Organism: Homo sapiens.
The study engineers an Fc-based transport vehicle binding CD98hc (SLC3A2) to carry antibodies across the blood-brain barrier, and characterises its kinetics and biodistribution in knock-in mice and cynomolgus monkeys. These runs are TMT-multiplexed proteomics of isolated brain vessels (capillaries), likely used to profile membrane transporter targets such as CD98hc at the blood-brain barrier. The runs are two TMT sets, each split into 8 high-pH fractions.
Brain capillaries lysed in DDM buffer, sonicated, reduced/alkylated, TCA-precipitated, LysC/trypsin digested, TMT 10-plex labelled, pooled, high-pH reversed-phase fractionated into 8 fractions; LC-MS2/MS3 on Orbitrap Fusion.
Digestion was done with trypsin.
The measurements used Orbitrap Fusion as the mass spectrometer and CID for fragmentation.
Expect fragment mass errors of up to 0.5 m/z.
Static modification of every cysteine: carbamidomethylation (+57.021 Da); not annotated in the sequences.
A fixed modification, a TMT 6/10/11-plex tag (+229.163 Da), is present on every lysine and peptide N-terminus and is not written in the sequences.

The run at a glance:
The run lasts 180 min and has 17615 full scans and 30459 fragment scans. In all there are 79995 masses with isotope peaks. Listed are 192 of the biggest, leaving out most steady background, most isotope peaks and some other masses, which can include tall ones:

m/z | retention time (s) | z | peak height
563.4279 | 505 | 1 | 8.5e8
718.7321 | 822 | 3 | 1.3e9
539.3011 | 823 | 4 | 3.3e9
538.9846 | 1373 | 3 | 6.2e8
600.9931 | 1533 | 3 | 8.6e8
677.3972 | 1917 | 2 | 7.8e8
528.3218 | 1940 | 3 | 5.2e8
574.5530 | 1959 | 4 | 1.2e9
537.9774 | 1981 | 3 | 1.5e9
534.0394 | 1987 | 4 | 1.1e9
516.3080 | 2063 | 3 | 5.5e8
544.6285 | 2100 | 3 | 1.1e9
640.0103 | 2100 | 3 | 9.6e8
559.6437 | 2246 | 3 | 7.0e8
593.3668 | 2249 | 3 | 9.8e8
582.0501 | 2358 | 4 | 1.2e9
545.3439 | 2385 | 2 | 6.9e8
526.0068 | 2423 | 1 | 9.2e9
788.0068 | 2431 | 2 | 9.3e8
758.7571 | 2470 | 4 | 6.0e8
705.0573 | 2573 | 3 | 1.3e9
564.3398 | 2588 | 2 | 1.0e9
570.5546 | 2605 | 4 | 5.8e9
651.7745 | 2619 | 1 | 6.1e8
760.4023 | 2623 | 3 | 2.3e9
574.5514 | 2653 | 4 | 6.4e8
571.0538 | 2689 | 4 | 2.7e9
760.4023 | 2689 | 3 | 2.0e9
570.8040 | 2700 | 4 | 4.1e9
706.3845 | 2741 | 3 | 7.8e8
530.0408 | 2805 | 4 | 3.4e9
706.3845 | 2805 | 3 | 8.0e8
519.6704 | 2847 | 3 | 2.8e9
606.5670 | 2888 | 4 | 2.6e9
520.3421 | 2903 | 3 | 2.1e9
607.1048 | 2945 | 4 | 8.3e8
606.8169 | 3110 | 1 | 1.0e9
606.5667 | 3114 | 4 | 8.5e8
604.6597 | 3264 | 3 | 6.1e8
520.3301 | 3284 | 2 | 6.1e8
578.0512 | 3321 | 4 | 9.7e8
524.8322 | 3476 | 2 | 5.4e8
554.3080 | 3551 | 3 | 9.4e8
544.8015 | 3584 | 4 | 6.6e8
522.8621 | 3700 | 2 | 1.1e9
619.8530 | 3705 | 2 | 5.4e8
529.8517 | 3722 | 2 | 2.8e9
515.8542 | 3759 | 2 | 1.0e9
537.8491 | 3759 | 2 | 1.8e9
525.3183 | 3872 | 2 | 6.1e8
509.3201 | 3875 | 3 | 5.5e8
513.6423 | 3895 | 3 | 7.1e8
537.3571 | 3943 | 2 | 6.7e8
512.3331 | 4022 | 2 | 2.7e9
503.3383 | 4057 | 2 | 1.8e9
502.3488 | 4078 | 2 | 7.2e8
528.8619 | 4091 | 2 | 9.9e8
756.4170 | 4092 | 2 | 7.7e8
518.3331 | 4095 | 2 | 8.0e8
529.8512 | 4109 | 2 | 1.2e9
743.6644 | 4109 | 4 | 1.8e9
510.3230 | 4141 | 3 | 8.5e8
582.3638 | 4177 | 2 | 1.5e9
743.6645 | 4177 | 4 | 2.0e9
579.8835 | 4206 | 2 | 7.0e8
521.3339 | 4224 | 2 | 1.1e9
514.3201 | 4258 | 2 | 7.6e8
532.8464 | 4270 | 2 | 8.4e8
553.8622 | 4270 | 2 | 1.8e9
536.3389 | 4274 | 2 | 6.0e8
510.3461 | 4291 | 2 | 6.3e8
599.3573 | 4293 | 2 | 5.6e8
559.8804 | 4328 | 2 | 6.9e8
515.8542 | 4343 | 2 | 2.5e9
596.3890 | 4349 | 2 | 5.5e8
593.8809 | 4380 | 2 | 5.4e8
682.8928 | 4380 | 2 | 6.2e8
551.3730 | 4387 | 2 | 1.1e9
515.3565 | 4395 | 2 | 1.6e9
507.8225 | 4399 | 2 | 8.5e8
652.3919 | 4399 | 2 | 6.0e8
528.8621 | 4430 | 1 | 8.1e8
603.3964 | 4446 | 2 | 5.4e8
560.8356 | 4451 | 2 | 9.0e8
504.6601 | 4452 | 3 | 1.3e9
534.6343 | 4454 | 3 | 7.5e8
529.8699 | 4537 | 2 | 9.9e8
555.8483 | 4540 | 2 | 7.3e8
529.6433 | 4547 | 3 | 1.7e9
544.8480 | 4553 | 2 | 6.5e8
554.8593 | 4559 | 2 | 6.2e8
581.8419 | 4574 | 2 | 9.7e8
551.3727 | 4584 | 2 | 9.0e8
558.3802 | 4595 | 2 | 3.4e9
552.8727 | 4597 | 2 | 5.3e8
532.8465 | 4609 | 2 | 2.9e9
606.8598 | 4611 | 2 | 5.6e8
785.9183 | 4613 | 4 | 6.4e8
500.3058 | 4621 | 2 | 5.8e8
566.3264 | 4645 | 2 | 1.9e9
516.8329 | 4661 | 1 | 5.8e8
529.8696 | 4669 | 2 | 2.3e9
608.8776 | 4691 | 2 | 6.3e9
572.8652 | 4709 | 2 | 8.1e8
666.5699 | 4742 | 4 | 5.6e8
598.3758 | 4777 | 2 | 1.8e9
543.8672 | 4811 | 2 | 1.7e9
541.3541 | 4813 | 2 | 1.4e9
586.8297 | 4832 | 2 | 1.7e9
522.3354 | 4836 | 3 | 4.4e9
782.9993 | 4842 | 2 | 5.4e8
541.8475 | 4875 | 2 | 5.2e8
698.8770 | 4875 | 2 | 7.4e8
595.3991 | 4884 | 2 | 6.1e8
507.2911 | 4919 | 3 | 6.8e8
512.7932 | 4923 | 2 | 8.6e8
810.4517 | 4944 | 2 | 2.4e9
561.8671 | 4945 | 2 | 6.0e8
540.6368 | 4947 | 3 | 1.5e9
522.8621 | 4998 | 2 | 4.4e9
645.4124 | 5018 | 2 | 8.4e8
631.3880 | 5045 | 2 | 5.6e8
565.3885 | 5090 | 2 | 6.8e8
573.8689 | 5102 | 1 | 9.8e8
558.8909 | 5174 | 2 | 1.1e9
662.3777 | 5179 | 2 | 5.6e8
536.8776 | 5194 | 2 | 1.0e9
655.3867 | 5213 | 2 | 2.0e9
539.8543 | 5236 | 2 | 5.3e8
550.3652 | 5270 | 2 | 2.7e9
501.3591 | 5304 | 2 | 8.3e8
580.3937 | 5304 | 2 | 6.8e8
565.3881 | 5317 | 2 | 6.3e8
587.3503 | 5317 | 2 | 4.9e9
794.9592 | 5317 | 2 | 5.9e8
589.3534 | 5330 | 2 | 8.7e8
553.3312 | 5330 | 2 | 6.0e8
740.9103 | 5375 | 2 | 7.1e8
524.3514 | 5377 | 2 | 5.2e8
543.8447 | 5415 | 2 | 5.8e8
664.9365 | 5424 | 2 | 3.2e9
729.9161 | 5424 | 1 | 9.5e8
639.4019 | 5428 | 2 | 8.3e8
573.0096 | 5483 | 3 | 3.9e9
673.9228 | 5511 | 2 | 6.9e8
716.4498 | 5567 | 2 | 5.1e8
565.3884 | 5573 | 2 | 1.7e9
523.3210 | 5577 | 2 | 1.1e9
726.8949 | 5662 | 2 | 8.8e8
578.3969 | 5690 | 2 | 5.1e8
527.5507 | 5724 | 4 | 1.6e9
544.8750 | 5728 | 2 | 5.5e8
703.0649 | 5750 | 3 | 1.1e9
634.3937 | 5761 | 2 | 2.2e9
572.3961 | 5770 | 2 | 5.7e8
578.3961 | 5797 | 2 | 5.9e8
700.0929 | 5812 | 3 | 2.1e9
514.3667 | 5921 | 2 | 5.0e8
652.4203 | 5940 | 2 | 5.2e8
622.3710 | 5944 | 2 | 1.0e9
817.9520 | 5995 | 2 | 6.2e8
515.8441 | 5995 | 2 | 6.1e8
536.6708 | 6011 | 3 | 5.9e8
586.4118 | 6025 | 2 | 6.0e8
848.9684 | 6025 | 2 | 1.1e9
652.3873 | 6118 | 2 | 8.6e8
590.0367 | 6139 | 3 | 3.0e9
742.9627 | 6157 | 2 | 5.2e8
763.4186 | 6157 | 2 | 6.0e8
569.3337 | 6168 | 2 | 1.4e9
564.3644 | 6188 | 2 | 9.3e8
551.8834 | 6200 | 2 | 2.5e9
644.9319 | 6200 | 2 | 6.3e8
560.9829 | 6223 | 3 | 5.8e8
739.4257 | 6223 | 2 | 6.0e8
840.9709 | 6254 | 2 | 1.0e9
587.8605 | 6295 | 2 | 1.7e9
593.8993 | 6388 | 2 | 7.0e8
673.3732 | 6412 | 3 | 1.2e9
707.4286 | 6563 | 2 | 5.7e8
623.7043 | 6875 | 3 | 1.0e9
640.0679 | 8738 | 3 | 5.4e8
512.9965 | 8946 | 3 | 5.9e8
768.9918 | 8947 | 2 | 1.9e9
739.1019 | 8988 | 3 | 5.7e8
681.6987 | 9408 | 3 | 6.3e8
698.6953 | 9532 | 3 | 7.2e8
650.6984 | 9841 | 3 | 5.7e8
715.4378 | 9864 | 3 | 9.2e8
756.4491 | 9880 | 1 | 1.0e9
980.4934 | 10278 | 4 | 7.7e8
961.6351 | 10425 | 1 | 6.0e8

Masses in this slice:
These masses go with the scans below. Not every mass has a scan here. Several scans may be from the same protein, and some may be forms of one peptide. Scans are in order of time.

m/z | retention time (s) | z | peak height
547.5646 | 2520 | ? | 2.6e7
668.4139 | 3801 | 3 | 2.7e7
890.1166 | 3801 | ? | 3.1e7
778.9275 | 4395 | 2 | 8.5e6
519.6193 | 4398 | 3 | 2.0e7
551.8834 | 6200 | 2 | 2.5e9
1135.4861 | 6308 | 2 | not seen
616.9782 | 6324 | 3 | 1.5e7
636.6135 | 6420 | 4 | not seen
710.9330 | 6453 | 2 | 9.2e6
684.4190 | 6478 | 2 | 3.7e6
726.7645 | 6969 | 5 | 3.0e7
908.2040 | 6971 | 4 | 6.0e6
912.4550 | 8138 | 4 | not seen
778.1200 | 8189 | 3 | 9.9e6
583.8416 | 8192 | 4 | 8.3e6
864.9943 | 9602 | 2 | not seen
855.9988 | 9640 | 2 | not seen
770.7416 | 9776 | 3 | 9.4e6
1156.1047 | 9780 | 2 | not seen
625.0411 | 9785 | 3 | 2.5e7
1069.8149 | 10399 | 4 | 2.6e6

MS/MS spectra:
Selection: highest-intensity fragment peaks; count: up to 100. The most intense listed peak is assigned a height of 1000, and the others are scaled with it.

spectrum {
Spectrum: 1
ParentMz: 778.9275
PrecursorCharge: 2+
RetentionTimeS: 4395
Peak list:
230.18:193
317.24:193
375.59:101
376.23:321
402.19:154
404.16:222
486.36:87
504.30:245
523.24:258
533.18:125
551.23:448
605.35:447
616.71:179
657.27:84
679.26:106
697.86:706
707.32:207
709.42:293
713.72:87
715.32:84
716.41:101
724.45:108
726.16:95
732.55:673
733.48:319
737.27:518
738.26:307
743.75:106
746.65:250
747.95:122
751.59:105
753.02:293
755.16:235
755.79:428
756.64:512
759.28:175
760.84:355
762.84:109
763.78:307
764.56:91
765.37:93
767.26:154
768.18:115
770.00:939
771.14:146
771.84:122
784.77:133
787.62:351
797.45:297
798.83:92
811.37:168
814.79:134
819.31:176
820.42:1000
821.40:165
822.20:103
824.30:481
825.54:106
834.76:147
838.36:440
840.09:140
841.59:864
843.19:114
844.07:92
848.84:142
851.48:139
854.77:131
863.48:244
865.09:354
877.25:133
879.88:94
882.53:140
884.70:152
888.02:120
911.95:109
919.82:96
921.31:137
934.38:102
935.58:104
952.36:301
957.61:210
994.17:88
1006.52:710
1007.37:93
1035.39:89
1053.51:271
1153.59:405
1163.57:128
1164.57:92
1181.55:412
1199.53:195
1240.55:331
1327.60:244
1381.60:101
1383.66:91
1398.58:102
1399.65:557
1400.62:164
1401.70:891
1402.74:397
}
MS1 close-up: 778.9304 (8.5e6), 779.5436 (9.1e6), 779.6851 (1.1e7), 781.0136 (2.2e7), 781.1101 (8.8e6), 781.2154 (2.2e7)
Explained peaks:
mz,ion
317.24,b1
376.23,y1 or a2
404.16,b2
504.30,y2
523.24,a3
533.18,b3-H2O
551.23,b3
605.35,y3
716.41,y4-NH3
737.27,b4
738.26,b4 13C
770.00,parent-H2O++
820.42,y5
821.40,y5 13C
824.30,b5
934.38,b6-H2O
952.36,b6
1006.52,y6
1007.37,y6 13C
1035.39,b7-H2O
1053.51,b7
1153.59,y7
1163.57,b8-H2O
1164.57,b8-H2O 13C
1181.55,b8
1240.55,y8
Putative peptide: SSFWSQTQK
Certainty: 99%

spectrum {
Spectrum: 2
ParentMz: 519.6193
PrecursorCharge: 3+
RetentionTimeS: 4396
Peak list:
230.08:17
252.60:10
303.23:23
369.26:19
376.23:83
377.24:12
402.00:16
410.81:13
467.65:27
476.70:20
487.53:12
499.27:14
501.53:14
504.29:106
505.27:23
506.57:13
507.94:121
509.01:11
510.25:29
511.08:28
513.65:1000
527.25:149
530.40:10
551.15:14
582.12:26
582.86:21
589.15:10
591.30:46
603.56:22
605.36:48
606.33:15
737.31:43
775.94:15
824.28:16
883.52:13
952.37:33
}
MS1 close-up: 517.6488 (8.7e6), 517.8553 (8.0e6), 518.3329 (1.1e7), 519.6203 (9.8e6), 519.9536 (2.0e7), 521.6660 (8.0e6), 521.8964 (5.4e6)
Same neutral mass as scan 1, at another charge and at about the same time. Shared peaks include that scan's b4, b6, y2 and y3.
Explained peaks:
mz,ion
303.23,y3++
376.23,y1
377.24,y1 13C
467.65,b6-H2O++
476.70,b6++
504.29,y2
505.27,y2 13C
513.65,parent-H2O+++
527.25,b7++
591.30,b8++
605.36,y3
606.33,y3 13C
737.31,b4
952.37,b6
Putative peptide: SSFWSQTQK
Certainty: 99%

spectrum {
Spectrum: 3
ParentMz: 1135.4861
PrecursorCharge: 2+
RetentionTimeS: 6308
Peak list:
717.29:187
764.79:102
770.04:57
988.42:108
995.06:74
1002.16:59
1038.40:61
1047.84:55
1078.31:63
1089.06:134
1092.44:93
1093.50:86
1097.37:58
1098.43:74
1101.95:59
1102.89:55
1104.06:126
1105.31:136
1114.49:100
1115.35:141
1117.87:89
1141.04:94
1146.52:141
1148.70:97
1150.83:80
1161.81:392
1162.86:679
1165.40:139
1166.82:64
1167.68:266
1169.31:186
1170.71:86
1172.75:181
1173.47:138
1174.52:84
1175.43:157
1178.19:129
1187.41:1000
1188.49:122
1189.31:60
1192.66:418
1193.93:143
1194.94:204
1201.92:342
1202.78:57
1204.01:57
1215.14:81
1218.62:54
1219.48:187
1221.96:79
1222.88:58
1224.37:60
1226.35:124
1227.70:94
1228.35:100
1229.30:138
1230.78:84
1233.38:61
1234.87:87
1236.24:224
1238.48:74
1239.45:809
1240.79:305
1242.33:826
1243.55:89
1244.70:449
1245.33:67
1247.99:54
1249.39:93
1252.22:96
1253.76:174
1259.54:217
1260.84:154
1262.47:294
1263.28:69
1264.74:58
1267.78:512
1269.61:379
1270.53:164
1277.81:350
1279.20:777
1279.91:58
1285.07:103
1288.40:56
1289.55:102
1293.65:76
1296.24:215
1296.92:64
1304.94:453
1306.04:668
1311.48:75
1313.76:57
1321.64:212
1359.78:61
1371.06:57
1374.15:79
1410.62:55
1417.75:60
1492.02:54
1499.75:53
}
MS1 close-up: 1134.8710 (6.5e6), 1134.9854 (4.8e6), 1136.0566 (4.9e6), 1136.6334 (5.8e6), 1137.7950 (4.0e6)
Explained peaks: none
Putative peptide: unassigned

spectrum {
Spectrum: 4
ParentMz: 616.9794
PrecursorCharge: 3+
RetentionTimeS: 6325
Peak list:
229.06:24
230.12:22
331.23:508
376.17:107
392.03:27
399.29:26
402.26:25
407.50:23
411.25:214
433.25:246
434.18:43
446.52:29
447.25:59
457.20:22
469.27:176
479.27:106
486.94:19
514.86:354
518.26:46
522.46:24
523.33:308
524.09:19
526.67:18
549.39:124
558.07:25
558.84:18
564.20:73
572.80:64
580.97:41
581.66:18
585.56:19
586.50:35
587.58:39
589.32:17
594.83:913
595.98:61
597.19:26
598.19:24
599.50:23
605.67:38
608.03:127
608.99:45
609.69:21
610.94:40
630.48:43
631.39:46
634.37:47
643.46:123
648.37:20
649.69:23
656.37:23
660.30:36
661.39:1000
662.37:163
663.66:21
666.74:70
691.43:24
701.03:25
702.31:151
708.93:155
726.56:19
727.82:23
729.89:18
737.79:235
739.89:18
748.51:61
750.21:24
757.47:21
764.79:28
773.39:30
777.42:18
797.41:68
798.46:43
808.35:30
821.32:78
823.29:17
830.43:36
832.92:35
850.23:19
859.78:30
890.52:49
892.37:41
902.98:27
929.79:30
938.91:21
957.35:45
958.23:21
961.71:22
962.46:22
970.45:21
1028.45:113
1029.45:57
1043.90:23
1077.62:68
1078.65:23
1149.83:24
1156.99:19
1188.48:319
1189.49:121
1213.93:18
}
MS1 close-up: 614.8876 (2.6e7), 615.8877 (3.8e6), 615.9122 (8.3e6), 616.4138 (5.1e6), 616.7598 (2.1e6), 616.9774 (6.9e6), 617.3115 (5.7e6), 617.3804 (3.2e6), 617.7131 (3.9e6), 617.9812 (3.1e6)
Explained peaks:
mz,ion
331.23,y4++
376.17,y1
411.25,y5++
433.25,y2
434.18,y2 13C
469.27,b3-H2O
479.27,b6++
514.86,b7++
564.20,y3
594.83,b8++
608.03,y8++
634.37,b4
643.46,b9++
661.39,y4
662.37,y4 13C
708.93,b10++
737.79,b11++
797.41,b5
798.46,b5 13C
821.32,y5
892.37,y6
957.35,b6
958.23,b6 13C
1028.45,b7
1029.45,b7 13C
1188.48,b8
1189.49,b8 13C
Putative peptide: VASFYCACPMGK
Certainty: 99%

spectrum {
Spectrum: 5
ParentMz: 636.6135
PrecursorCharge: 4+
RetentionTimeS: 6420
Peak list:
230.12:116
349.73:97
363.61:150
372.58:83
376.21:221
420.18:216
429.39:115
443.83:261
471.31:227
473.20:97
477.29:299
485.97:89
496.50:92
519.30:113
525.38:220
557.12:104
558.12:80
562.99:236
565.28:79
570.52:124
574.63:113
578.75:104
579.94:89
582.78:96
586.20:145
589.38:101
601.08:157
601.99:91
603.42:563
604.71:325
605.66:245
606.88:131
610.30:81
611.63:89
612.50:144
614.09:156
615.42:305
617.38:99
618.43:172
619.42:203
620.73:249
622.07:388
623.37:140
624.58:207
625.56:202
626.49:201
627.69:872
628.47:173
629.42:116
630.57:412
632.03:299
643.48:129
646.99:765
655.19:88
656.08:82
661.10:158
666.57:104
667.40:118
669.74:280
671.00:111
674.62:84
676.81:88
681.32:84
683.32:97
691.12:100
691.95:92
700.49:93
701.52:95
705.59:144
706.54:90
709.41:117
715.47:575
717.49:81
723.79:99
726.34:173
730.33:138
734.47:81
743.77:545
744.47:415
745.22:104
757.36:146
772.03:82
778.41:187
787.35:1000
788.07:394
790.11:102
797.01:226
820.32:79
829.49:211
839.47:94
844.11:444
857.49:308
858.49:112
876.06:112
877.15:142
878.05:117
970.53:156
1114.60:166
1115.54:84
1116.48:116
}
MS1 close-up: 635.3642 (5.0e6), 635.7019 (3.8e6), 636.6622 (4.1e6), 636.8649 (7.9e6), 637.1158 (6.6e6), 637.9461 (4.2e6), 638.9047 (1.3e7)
Explained peaks:
mz,ion
376.21,y1
586.20,b4
603.42,y9++
615.42,y4-H2O or a5
643.48,b5
646.99,y10++
715.47,y11++
730.33,y5
743.77,y12++
772.03,b14++
787.35,y13++
820.32,b15-H2O++
829.49,b15++ or a7
839.47,b7-H2O
844.11,y14++
857.49,b7
858.49,b7 13C
970.53,b8
1114.60,b10
1115.54,b10 13C
Putative peptide: SIGVGTLLSGHSGFDRPSAVK
Certainty: 99%

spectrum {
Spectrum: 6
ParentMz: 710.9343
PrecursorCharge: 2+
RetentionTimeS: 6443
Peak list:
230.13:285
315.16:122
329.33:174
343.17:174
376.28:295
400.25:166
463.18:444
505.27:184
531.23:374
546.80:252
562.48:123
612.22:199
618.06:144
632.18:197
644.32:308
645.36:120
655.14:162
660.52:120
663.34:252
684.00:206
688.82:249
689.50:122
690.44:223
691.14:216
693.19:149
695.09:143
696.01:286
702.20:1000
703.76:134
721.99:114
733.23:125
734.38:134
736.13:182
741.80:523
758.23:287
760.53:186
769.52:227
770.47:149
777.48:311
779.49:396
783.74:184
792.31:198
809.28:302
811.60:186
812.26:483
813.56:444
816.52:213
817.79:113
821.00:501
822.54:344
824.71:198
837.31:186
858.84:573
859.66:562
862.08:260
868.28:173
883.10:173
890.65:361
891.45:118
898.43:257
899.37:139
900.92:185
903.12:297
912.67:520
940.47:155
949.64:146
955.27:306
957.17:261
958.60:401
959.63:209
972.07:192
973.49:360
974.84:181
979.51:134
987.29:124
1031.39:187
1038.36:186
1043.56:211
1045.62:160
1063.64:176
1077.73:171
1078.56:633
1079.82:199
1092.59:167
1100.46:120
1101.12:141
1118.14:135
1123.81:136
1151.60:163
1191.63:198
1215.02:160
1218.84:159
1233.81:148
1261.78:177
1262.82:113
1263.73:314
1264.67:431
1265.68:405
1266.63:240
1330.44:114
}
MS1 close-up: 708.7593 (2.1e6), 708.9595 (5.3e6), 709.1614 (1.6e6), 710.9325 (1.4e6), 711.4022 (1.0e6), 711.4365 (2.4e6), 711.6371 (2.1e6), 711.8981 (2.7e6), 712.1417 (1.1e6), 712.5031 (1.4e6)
Explained peaks:
mz,ion
315.16,a1
343.17,b1
376.28,y1
400.25,b2
463.18,y2
531.23,b3
562.48,y3
644.32,b4
645.36,b4 13C
663.34,y4
702.20,parent-H2O++
777.48,y5
890.65,y6
891.45,y6 13C
940.47,b7-H2O
958.60,b7
959.63,b7 13C
1045.62,b8
1078.56,y8
Putative peptide: LGMLNTVSK
Certainty: 99%

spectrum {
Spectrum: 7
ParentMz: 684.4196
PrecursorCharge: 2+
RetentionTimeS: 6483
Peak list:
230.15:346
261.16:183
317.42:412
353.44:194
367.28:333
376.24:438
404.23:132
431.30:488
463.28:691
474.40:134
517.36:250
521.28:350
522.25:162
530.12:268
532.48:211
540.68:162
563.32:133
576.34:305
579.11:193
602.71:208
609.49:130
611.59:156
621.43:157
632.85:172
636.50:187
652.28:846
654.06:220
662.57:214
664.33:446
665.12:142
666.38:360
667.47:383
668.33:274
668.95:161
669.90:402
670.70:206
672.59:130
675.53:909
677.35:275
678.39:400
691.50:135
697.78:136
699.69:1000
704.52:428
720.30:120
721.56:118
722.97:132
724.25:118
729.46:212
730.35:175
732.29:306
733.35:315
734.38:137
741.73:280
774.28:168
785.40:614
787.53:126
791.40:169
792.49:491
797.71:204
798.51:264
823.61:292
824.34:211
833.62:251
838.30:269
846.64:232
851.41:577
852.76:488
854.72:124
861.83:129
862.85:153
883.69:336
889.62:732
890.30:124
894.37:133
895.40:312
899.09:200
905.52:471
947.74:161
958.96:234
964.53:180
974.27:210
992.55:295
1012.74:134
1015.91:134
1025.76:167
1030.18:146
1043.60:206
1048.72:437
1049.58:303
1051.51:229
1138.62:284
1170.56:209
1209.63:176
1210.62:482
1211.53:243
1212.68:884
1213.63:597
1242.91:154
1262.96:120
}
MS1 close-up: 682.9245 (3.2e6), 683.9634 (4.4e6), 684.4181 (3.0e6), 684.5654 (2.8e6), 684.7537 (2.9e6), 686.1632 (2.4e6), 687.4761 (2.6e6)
Explained peaks:
mz,ion
317.42,b1
376.24,y1 or a2
404.23,b2
463.28,y2
517.36,b3
576.34,y3
664.33,b4
675.53,parent-H2O++
704.52,y4
792.49,b5
851.41,y5
905.52,b6
964.53,y6
992.55,b7
1051.51,y7
Putative peptide: SSLFQISK
Certainty: 85%
Other possibilities: SSIFQISK (15%)
I/L variants: identical fragment masses.

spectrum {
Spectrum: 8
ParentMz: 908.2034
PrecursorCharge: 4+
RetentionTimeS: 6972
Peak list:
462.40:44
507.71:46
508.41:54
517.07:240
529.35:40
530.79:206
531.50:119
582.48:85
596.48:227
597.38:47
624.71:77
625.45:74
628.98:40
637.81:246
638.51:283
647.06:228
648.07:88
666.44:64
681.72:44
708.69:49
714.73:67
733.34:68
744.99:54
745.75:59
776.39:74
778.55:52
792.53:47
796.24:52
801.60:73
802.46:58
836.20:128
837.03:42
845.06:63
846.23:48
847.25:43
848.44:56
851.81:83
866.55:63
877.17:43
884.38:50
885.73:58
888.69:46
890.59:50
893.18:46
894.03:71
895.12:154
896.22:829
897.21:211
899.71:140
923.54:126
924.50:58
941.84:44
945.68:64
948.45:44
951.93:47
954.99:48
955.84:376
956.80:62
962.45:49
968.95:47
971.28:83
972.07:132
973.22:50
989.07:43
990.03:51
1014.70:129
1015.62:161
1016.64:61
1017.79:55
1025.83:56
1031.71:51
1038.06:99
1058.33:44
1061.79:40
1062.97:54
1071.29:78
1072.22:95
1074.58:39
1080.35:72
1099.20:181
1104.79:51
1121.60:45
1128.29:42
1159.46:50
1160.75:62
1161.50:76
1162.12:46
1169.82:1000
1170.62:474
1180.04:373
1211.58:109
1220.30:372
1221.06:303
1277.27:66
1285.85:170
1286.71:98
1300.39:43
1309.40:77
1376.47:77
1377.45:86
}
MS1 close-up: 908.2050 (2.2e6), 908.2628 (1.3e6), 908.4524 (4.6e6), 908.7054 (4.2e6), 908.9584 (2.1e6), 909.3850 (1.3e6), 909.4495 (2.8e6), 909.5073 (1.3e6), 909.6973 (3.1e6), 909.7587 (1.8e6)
Explained peaks:
mz,ion
529.35,b3
530.79,b8++
596.48,b9++
647.06,b10++
666.44,b4
776.39,y6
866.55,b6
923.54,b7
924.50,b7 13C
971.28,y16++
1014.70,b17++ or y8
1169.82,y20++
1220.30,y21++
1285.85,y22++
1376.47,y11
Putative peptide: VSIHSLGHMTPVLSPQNLLSCDTHQQQGCR
Certainty: 99%

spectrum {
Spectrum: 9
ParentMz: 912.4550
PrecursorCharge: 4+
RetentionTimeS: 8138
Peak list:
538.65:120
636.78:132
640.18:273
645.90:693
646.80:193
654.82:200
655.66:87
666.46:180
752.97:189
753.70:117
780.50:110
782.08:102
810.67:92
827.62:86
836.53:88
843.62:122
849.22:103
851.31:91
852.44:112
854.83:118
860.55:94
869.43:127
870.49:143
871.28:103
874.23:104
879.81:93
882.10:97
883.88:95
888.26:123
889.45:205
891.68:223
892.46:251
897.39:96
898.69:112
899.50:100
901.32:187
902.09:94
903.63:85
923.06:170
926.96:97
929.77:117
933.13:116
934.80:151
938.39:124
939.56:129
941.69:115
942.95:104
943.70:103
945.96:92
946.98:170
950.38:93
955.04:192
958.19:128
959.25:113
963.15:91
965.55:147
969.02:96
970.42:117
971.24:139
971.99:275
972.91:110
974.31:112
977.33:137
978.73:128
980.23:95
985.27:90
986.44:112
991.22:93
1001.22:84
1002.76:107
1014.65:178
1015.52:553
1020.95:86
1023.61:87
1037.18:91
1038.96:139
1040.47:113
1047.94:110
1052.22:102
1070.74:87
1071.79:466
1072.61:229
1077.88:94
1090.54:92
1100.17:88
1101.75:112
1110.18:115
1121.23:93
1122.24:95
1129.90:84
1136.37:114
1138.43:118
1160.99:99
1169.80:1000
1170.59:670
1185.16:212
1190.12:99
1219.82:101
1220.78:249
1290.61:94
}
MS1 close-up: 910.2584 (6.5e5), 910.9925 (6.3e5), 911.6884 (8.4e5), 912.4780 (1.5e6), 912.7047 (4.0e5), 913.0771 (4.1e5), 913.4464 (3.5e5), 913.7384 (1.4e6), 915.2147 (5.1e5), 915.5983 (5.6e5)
Explained peaks:
mz,ion
901.32,b15++
965.55,b16++
971.24,y16++
1071.79,y18++
1169.80,y20++
Putative peptide: VSIHSLGHM(+15.99)TPVLSPQNLLSCDTHQQQGCR as its M+1 isotope
Certainty: 25%
Other possibilities: VSIHSLGHM(+15.99)TPVLSPQNLLSCDTHQ(+0.98)QQGCR (5%)
A deamidated peptide is hard to tell from a heavier isotope of the unmodified one.

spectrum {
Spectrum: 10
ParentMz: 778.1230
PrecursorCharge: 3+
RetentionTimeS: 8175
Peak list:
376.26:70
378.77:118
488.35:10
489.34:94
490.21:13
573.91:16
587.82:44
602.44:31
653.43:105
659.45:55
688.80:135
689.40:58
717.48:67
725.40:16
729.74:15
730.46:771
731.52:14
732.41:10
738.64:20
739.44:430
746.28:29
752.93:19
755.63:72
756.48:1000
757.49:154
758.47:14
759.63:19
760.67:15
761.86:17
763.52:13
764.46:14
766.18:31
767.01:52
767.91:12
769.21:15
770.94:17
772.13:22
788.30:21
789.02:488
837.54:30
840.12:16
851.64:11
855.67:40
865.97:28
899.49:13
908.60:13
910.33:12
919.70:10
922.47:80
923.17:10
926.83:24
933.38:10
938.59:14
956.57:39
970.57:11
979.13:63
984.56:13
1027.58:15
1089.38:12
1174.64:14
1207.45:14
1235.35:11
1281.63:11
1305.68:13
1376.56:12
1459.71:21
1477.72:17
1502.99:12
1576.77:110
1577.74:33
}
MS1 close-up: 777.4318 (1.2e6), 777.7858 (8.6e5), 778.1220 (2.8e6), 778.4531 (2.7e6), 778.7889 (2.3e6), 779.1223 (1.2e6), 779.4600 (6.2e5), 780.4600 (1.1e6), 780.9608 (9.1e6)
Explained peaks:
mz,ion
376.26,y1
378.77,y5++
489.34,y2
490.21,y2 13C
587.82,b9++
602.44,y3
653.43,b10++
659.45,y4
688.80,b11++
730.46,b12-H2O++
739.44,b12++
756.48,y5
757.49,y5 13C
772.13,parent-H2O+++
789.02,b13++
855.67,y6
865.97,b15++
922.47,b16++
956.57,y7
979.13,b17++
1174.64,b9
1305.68,b10
1459.71,b12-H2O
1477.72,b12
1576.77,b13
1577.74,b13 13C
Putative peptide: ARPGEITGYMATVPGLLK
Certainty: 99%

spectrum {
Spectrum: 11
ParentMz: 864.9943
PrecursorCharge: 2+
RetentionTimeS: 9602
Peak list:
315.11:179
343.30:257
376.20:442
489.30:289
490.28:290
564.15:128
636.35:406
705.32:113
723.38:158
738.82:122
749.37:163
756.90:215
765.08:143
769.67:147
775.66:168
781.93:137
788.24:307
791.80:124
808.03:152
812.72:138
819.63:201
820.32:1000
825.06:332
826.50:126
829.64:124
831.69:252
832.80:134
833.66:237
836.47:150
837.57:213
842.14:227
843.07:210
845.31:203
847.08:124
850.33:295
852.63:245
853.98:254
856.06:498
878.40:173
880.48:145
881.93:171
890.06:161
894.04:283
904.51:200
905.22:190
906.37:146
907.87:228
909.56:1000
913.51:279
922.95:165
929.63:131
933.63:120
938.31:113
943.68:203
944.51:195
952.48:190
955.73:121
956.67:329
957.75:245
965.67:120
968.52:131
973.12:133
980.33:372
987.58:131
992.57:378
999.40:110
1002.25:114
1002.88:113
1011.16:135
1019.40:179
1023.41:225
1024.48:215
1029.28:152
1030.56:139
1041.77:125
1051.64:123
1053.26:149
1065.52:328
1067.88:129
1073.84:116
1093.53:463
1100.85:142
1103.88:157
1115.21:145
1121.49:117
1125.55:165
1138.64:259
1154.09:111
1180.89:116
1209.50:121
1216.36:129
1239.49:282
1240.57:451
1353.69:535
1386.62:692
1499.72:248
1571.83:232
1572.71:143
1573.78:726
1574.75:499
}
Explained peaks:
mz,ion
315.11,a1
343.30,b1
376.20,y1
489.30,y2
490.28,b2
636.35,y3
705.32,b4
749.37,y4
820.32,b5
856.06,parent-H2O++
909.56,y5
980.33,b6
1024.48,y6
1093.53,b7
1121.49,y7-NH3
1138.64,y7
1239.49,y8
1240.57,b8
1353.69,b9
1386.62,y9
Putative peptide: LFTNDCIFLK
Certainty: 99%

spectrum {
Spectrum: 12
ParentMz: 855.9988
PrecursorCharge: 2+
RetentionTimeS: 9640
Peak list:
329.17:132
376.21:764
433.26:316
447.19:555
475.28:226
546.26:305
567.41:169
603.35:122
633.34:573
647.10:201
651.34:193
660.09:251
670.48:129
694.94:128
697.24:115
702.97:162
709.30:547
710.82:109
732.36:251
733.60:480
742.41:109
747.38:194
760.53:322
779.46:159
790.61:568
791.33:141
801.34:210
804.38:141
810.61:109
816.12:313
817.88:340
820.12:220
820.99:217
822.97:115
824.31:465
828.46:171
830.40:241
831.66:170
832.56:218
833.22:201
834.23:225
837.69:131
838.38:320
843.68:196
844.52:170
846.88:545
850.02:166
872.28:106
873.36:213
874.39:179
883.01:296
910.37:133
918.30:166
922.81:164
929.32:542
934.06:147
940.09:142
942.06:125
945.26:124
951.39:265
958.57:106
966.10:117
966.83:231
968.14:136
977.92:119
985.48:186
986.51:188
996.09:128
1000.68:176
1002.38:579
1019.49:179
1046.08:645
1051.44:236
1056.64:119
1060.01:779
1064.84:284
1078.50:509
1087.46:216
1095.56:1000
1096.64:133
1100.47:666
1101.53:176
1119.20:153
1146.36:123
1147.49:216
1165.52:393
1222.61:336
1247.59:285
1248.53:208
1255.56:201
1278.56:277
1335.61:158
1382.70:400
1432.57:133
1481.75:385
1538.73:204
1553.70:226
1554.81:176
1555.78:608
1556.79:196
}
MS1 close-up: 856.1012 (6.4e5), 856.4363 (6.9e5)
Explained peaks:
mz,ion
329.17,b1
376.21,y1
433.26,y2
546.26,y3
647.10,b4
709.30,y4
732.36,a5
742.41,b5-H2O
838.38,y5
846.88,parent-H2O++
873.36,b6
951.39,y6
1002.38,b7
1147.49,b8-H2O
1165.52,y8 or b8
1222.61,y9
1278.56,b9
1335.61,b10
1382.70,y10
Putative peptide: VCGTLLEYLGK
Certainty: 99%

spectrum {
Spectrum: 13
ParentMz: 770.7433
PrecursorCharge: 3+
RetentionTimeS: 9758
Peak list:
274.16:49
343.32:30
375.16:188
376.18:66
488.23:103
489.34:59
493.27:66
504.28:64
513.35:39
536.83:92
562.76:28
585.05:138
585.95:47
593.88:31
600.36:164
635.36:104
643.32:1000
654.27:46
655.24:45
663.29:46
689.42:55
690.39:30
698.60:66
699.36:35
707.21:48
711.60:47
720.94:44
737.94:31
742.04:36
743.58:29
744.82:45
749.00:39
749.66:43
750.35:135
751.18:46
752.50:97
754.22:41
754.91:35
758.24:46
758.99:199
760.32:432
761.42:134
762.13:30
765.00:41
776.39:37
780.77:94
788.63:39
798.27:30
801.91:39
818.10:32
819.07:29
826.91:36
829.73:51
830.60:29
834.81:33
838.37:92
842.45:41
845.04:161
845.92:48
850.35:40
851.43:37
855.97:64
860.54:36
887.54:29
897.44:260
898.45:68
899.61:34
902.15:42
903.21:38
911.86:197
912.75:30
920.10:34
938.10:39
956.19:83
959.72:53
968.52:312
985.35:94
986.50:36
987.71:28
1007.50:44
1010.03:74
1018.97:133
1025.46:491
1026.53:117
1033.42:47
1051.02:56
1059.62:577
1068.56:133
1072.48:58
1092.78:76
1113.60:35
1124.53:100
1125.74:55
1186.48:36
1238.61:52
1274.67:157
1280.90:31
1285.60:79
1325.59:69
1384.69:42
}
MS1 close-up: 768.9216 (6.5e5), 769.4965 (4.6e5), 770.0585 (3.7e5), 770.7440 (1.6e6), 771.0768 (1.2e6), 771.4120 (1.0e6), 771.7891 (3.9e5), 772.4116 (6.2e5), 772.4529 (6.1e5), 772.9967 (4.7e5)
Explained peaks:
mz,ion
274.16,y2
343.32,b1
375.16,y3
376.18,y3 13C
488.23,y4
536.83,b8++
562.76,y9++
600.36,b4
635.36,y5
643.32,b10++
663.29,y11++
750.35,y6
751.18,y6 13C
760.32,b5
761.42,b5 13C
780.77,b12++
838.37,b13++
855.97,y14++
897.44,y7
898.45,y7 13C
911.86,b14++
968.52,b15++
985.35,b7
986.50,b7 13C
1007.50,y8-H2O
1018.97,b16++
1025.46,y8
1026.53,y8 13C
1059.62,b17-H2O++
1068.56,b17++
1072.48,b8
1124.53,y9
1186.48,b9
1238.61,y10
1285.60,b10
1325.59,y11
Putative peptide: LTGVCPQSNVQFDFLTVR
Certainty: 99%

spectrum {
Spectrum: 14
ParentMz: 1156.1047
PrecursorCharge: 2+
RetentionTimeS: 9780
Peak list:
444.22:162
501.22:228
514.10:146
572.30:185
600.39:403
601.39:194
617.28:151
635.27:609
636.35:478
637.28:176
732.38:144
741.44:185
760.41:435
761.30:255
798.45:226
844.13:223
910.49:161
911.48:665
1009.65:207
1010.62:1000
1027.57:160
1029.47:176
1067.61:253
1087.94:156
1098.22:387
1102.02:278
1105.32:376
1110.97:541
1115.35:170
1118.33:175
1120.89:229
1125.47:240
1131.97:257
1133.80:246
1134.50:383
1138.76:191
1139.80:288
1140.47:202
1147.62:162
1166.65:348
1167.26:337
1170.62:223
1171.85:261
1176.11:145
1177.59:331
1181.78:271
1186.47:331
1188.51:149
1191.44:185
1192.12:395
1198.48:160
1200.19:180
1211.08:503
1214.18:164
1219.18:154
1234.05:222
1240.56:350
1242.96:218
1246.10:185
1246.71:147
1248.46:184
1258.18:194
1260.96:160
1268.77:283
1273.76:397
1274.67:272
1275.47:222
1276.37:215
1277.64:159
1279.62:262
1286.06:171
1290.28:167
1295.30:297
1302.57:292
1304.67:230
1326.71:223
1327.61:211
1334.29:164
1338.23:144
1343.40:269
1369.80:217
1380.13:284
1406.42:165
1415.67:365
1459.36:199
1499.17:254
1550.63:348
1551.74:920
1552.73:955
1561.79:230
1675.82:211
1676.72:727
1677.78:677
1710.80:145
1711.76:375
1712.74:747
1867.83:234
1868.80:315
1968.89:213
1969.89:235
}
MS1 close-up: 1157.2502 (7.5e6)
Relative to scan 13, the neutral mass is about 0.99 Da heavier. Recurring here: scan 13's b4, b5, b9 and y5.
Explained peaks:
mz,ion
444.22,b2
501.22,b3
572.30,a4
600.39,b4
601.39,b4 13C
635.27,y5
732.38,a5 or y6-H2O
760.41,b5
761.30,b5 13C
1125.47,y9
1186.47,b9
1326.71,y11
1327.61,y11 13C
1551.74,y13
1552.73,y13 13C
1561.79,b12
1676.72,b13
1677.78,b13 13C
1711.76,y14
1867.83,y16
1868.80,y16 13C
1968.89,y17
1969.89,y17 13C
Putative peptide: LTGVCPQSNVQ(+0.98)FDFLTVR
Certainty: 90%

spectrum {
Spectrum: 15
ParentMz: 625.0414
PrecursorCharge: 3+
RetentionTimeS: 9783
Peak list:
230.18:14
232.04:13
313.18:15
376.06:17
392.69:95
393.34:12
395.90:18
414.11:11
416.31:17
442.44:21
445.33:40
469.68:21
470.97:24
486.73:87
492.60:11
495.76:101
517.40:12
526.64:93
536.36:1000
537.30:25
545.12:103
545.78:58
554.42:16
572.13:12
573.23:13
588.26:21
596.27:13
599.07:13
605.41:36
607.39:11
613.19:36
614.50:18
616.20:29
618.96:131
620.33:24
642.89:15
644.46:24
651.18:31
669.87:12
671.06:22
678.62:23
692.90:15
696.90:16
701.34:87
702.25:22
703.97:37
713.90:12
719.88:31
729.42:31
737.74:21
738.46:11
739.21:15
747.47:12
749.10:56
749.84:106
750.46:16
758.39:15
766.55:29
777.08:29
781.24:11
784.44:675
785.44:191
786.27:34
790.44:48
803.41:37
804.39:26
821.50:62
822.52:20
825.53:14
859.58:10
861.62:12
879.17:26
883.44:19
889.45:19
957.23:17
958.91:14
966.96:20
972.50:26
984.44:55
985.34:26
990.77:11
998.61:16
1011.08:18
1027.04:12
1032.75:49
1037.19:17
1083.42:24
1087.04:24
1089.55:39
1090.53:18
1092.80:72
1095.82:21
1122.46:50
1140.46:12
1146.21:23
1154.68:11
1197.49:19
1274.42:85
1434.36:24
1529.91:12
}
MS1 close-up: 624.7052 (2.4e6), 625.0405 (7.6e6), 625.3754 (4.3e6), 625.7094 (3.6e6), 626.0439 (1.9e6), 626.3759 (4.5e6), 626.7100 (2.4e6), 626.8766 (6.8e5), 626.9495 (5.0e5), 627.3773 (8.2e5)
Explained peaks:
mz,ion
392.69,y8++
442.44,y9++
486.73,b8-H2O++
495.76,b8++
536.36,b9-H2O++
545.12,b9++
588.26,y6
620.33,b4
729.42,b13++
749.84,y15-NH3++ or y15-H2O++
777.08,b14-H2O++
784.44,y8
785.44,y8 13C
790.44,b6
821.50,b15++
972.50,b8-H2O
984.44,y10
985.34,y10 13C
1083.42,y11
1089.55,b9
1090.53,b9 13C
Putative peptide: AGYVGLVTVPVATLAGR
Certainty: 99%

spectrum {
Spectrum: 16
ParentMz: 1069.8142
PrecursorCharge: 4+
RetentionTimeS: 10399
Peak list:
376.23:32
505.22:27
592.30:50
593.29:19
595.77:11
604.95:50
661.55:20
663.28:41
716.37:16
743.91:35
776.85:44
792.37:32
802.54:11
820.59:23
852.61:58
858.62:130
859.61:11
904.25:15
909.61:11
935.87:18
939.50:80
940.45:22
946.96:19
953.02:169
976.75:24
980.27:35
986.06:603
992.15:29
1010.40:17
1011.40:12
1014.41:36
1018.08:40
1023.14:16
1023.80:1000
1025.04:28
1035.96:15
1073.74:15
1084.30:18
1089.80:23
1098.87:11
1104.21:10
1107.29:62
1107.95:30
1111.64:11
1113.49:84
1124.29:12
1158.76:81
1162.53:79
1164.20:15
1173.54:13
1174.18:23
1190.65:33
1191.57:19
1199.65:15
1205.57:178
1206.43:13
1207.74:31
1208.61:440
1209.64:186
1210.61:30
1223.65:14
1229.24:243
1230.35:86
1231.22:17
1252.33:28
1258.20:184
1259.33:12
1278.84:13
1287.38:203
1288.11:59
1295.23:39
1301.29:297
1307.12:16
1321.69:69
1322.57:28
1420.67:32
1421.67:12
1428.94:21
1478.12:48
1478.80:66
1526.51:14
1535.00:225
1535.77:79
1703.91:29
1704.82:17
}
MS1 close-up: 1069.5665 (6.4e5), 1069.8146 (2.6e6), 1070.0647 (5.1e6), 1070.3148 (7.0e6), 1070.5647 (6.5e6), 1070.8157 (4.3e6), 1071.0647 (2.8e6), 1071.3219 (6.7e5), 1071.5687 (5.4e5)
Explained peaks:
mz,ion
376.23,y1
505.22,y2
592.30,y3
593.29,y3 13C
604.95,y9++
661.55,y10++
663.28,y4
792.37,y5
858.62,b21+++
939.50,y6
940.45,y6 13C
953.02,b24+++
986.06,b25+++
992.15,b16++
1023.80,b26+++
1113.49,b29+++
1190.65,y9-H2O
1191.57,y9-H2O 13C
1205.57,b31+++
1208.61,y9
1209.64,y9 13C
1229.24,b32+++
1258.20,b33+++
1287.38,b21++
1301.29,b34+++
1321.69,y10
1322.57,y10 13C
1420.67,y11
1421.67,y11 13C
1428.94,b24++
1535.00,b26++
1703.91,y14
1704.82,y14 13C
Putative peptide: LGTIRPSSSVMNMHEIYTVLNPGEVLPTAFEASEK
Certainty: 99%

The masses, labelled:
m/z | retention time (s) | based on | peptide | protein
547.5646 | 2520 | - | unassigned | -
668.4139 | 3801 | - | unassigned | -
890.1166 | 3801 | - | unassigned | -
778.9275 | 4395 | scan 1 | SSFWSQTQK | ABCA8
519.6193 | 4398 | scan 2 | SSFWSQTQK | ABCA8
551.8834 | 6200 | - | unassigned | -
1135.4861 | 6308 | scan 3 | unassigned | -
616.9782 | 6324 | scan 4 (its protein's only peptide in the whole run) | VASFYCACPMGK | NOTCH3 (rests on one peptide)
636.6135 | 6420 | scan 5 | SIGVGTLLSGHSGFDRPSAVK | KANK1
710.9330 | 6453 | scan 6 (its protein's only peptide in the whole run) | LGMLNTVSK | SH3GL3 (rests on one peptide)
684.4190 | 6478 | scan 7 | SSLFQISK | ADGRF5 (or a close relative)
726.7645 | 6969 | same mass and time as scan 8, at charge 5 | VSIHSLGHMTPVLSPQNLLSCDTHQQQGCR | TINAGL1
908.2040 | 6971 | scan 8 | VSIHSLGHMTPVLSPQNLLSCDTHQQQGCR | TINAGL1
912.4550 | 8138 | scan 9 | VSIHSLGHM(+15.99)TPVLSPQNLLSCDTHQQQGCR as its M+1 isotope (only a guess) | TINAGL1, if the peptide is right
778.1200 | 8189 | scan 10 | ARPGEITGYMATVPGLLK | MYADM
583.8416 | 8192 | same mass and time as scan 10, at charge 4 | ARPGEITGYMATVPGLLK | MYADM
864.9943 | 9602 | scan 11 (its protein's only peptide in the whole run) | LFTNDCIFLK | LYSMD2 (rests on one peptide)
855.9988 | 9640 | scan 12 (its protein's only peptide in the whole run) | VCGTLLEYLGK | SPRYD3 (rests on one peptide)
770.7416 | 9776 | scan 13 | LTGVCPQSNVQFDFLTVR | ABCA8
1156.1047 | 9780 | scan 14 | LTGVCPQSNVQ(+0.98)FDFLTVR | ABCA8
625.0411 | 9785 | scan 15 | AGYVGLVTVPVATLAGR | SYNGAP1
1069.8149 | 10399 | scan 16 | LGTIRPSSSVMNMHEIYTVLNPGEVLPTAFEASEK | TINAGL1

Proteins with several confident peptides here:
- Scans 1, 2, 13 and 14: 2 peptides of ABC-type organic anion transporter ABCA8 (ABCA8, O94911). These scans cover residues 439-447 and 559-576 of its 1621 residues.
- Scans 8 and 16: 2 peptides of Tubulointerstitial nephritis antigen-like (TINAGL1, Q9GZM7). These scans cover residues 178-212 and 242-271 of its 467 residues. Scan 9 may belong here too.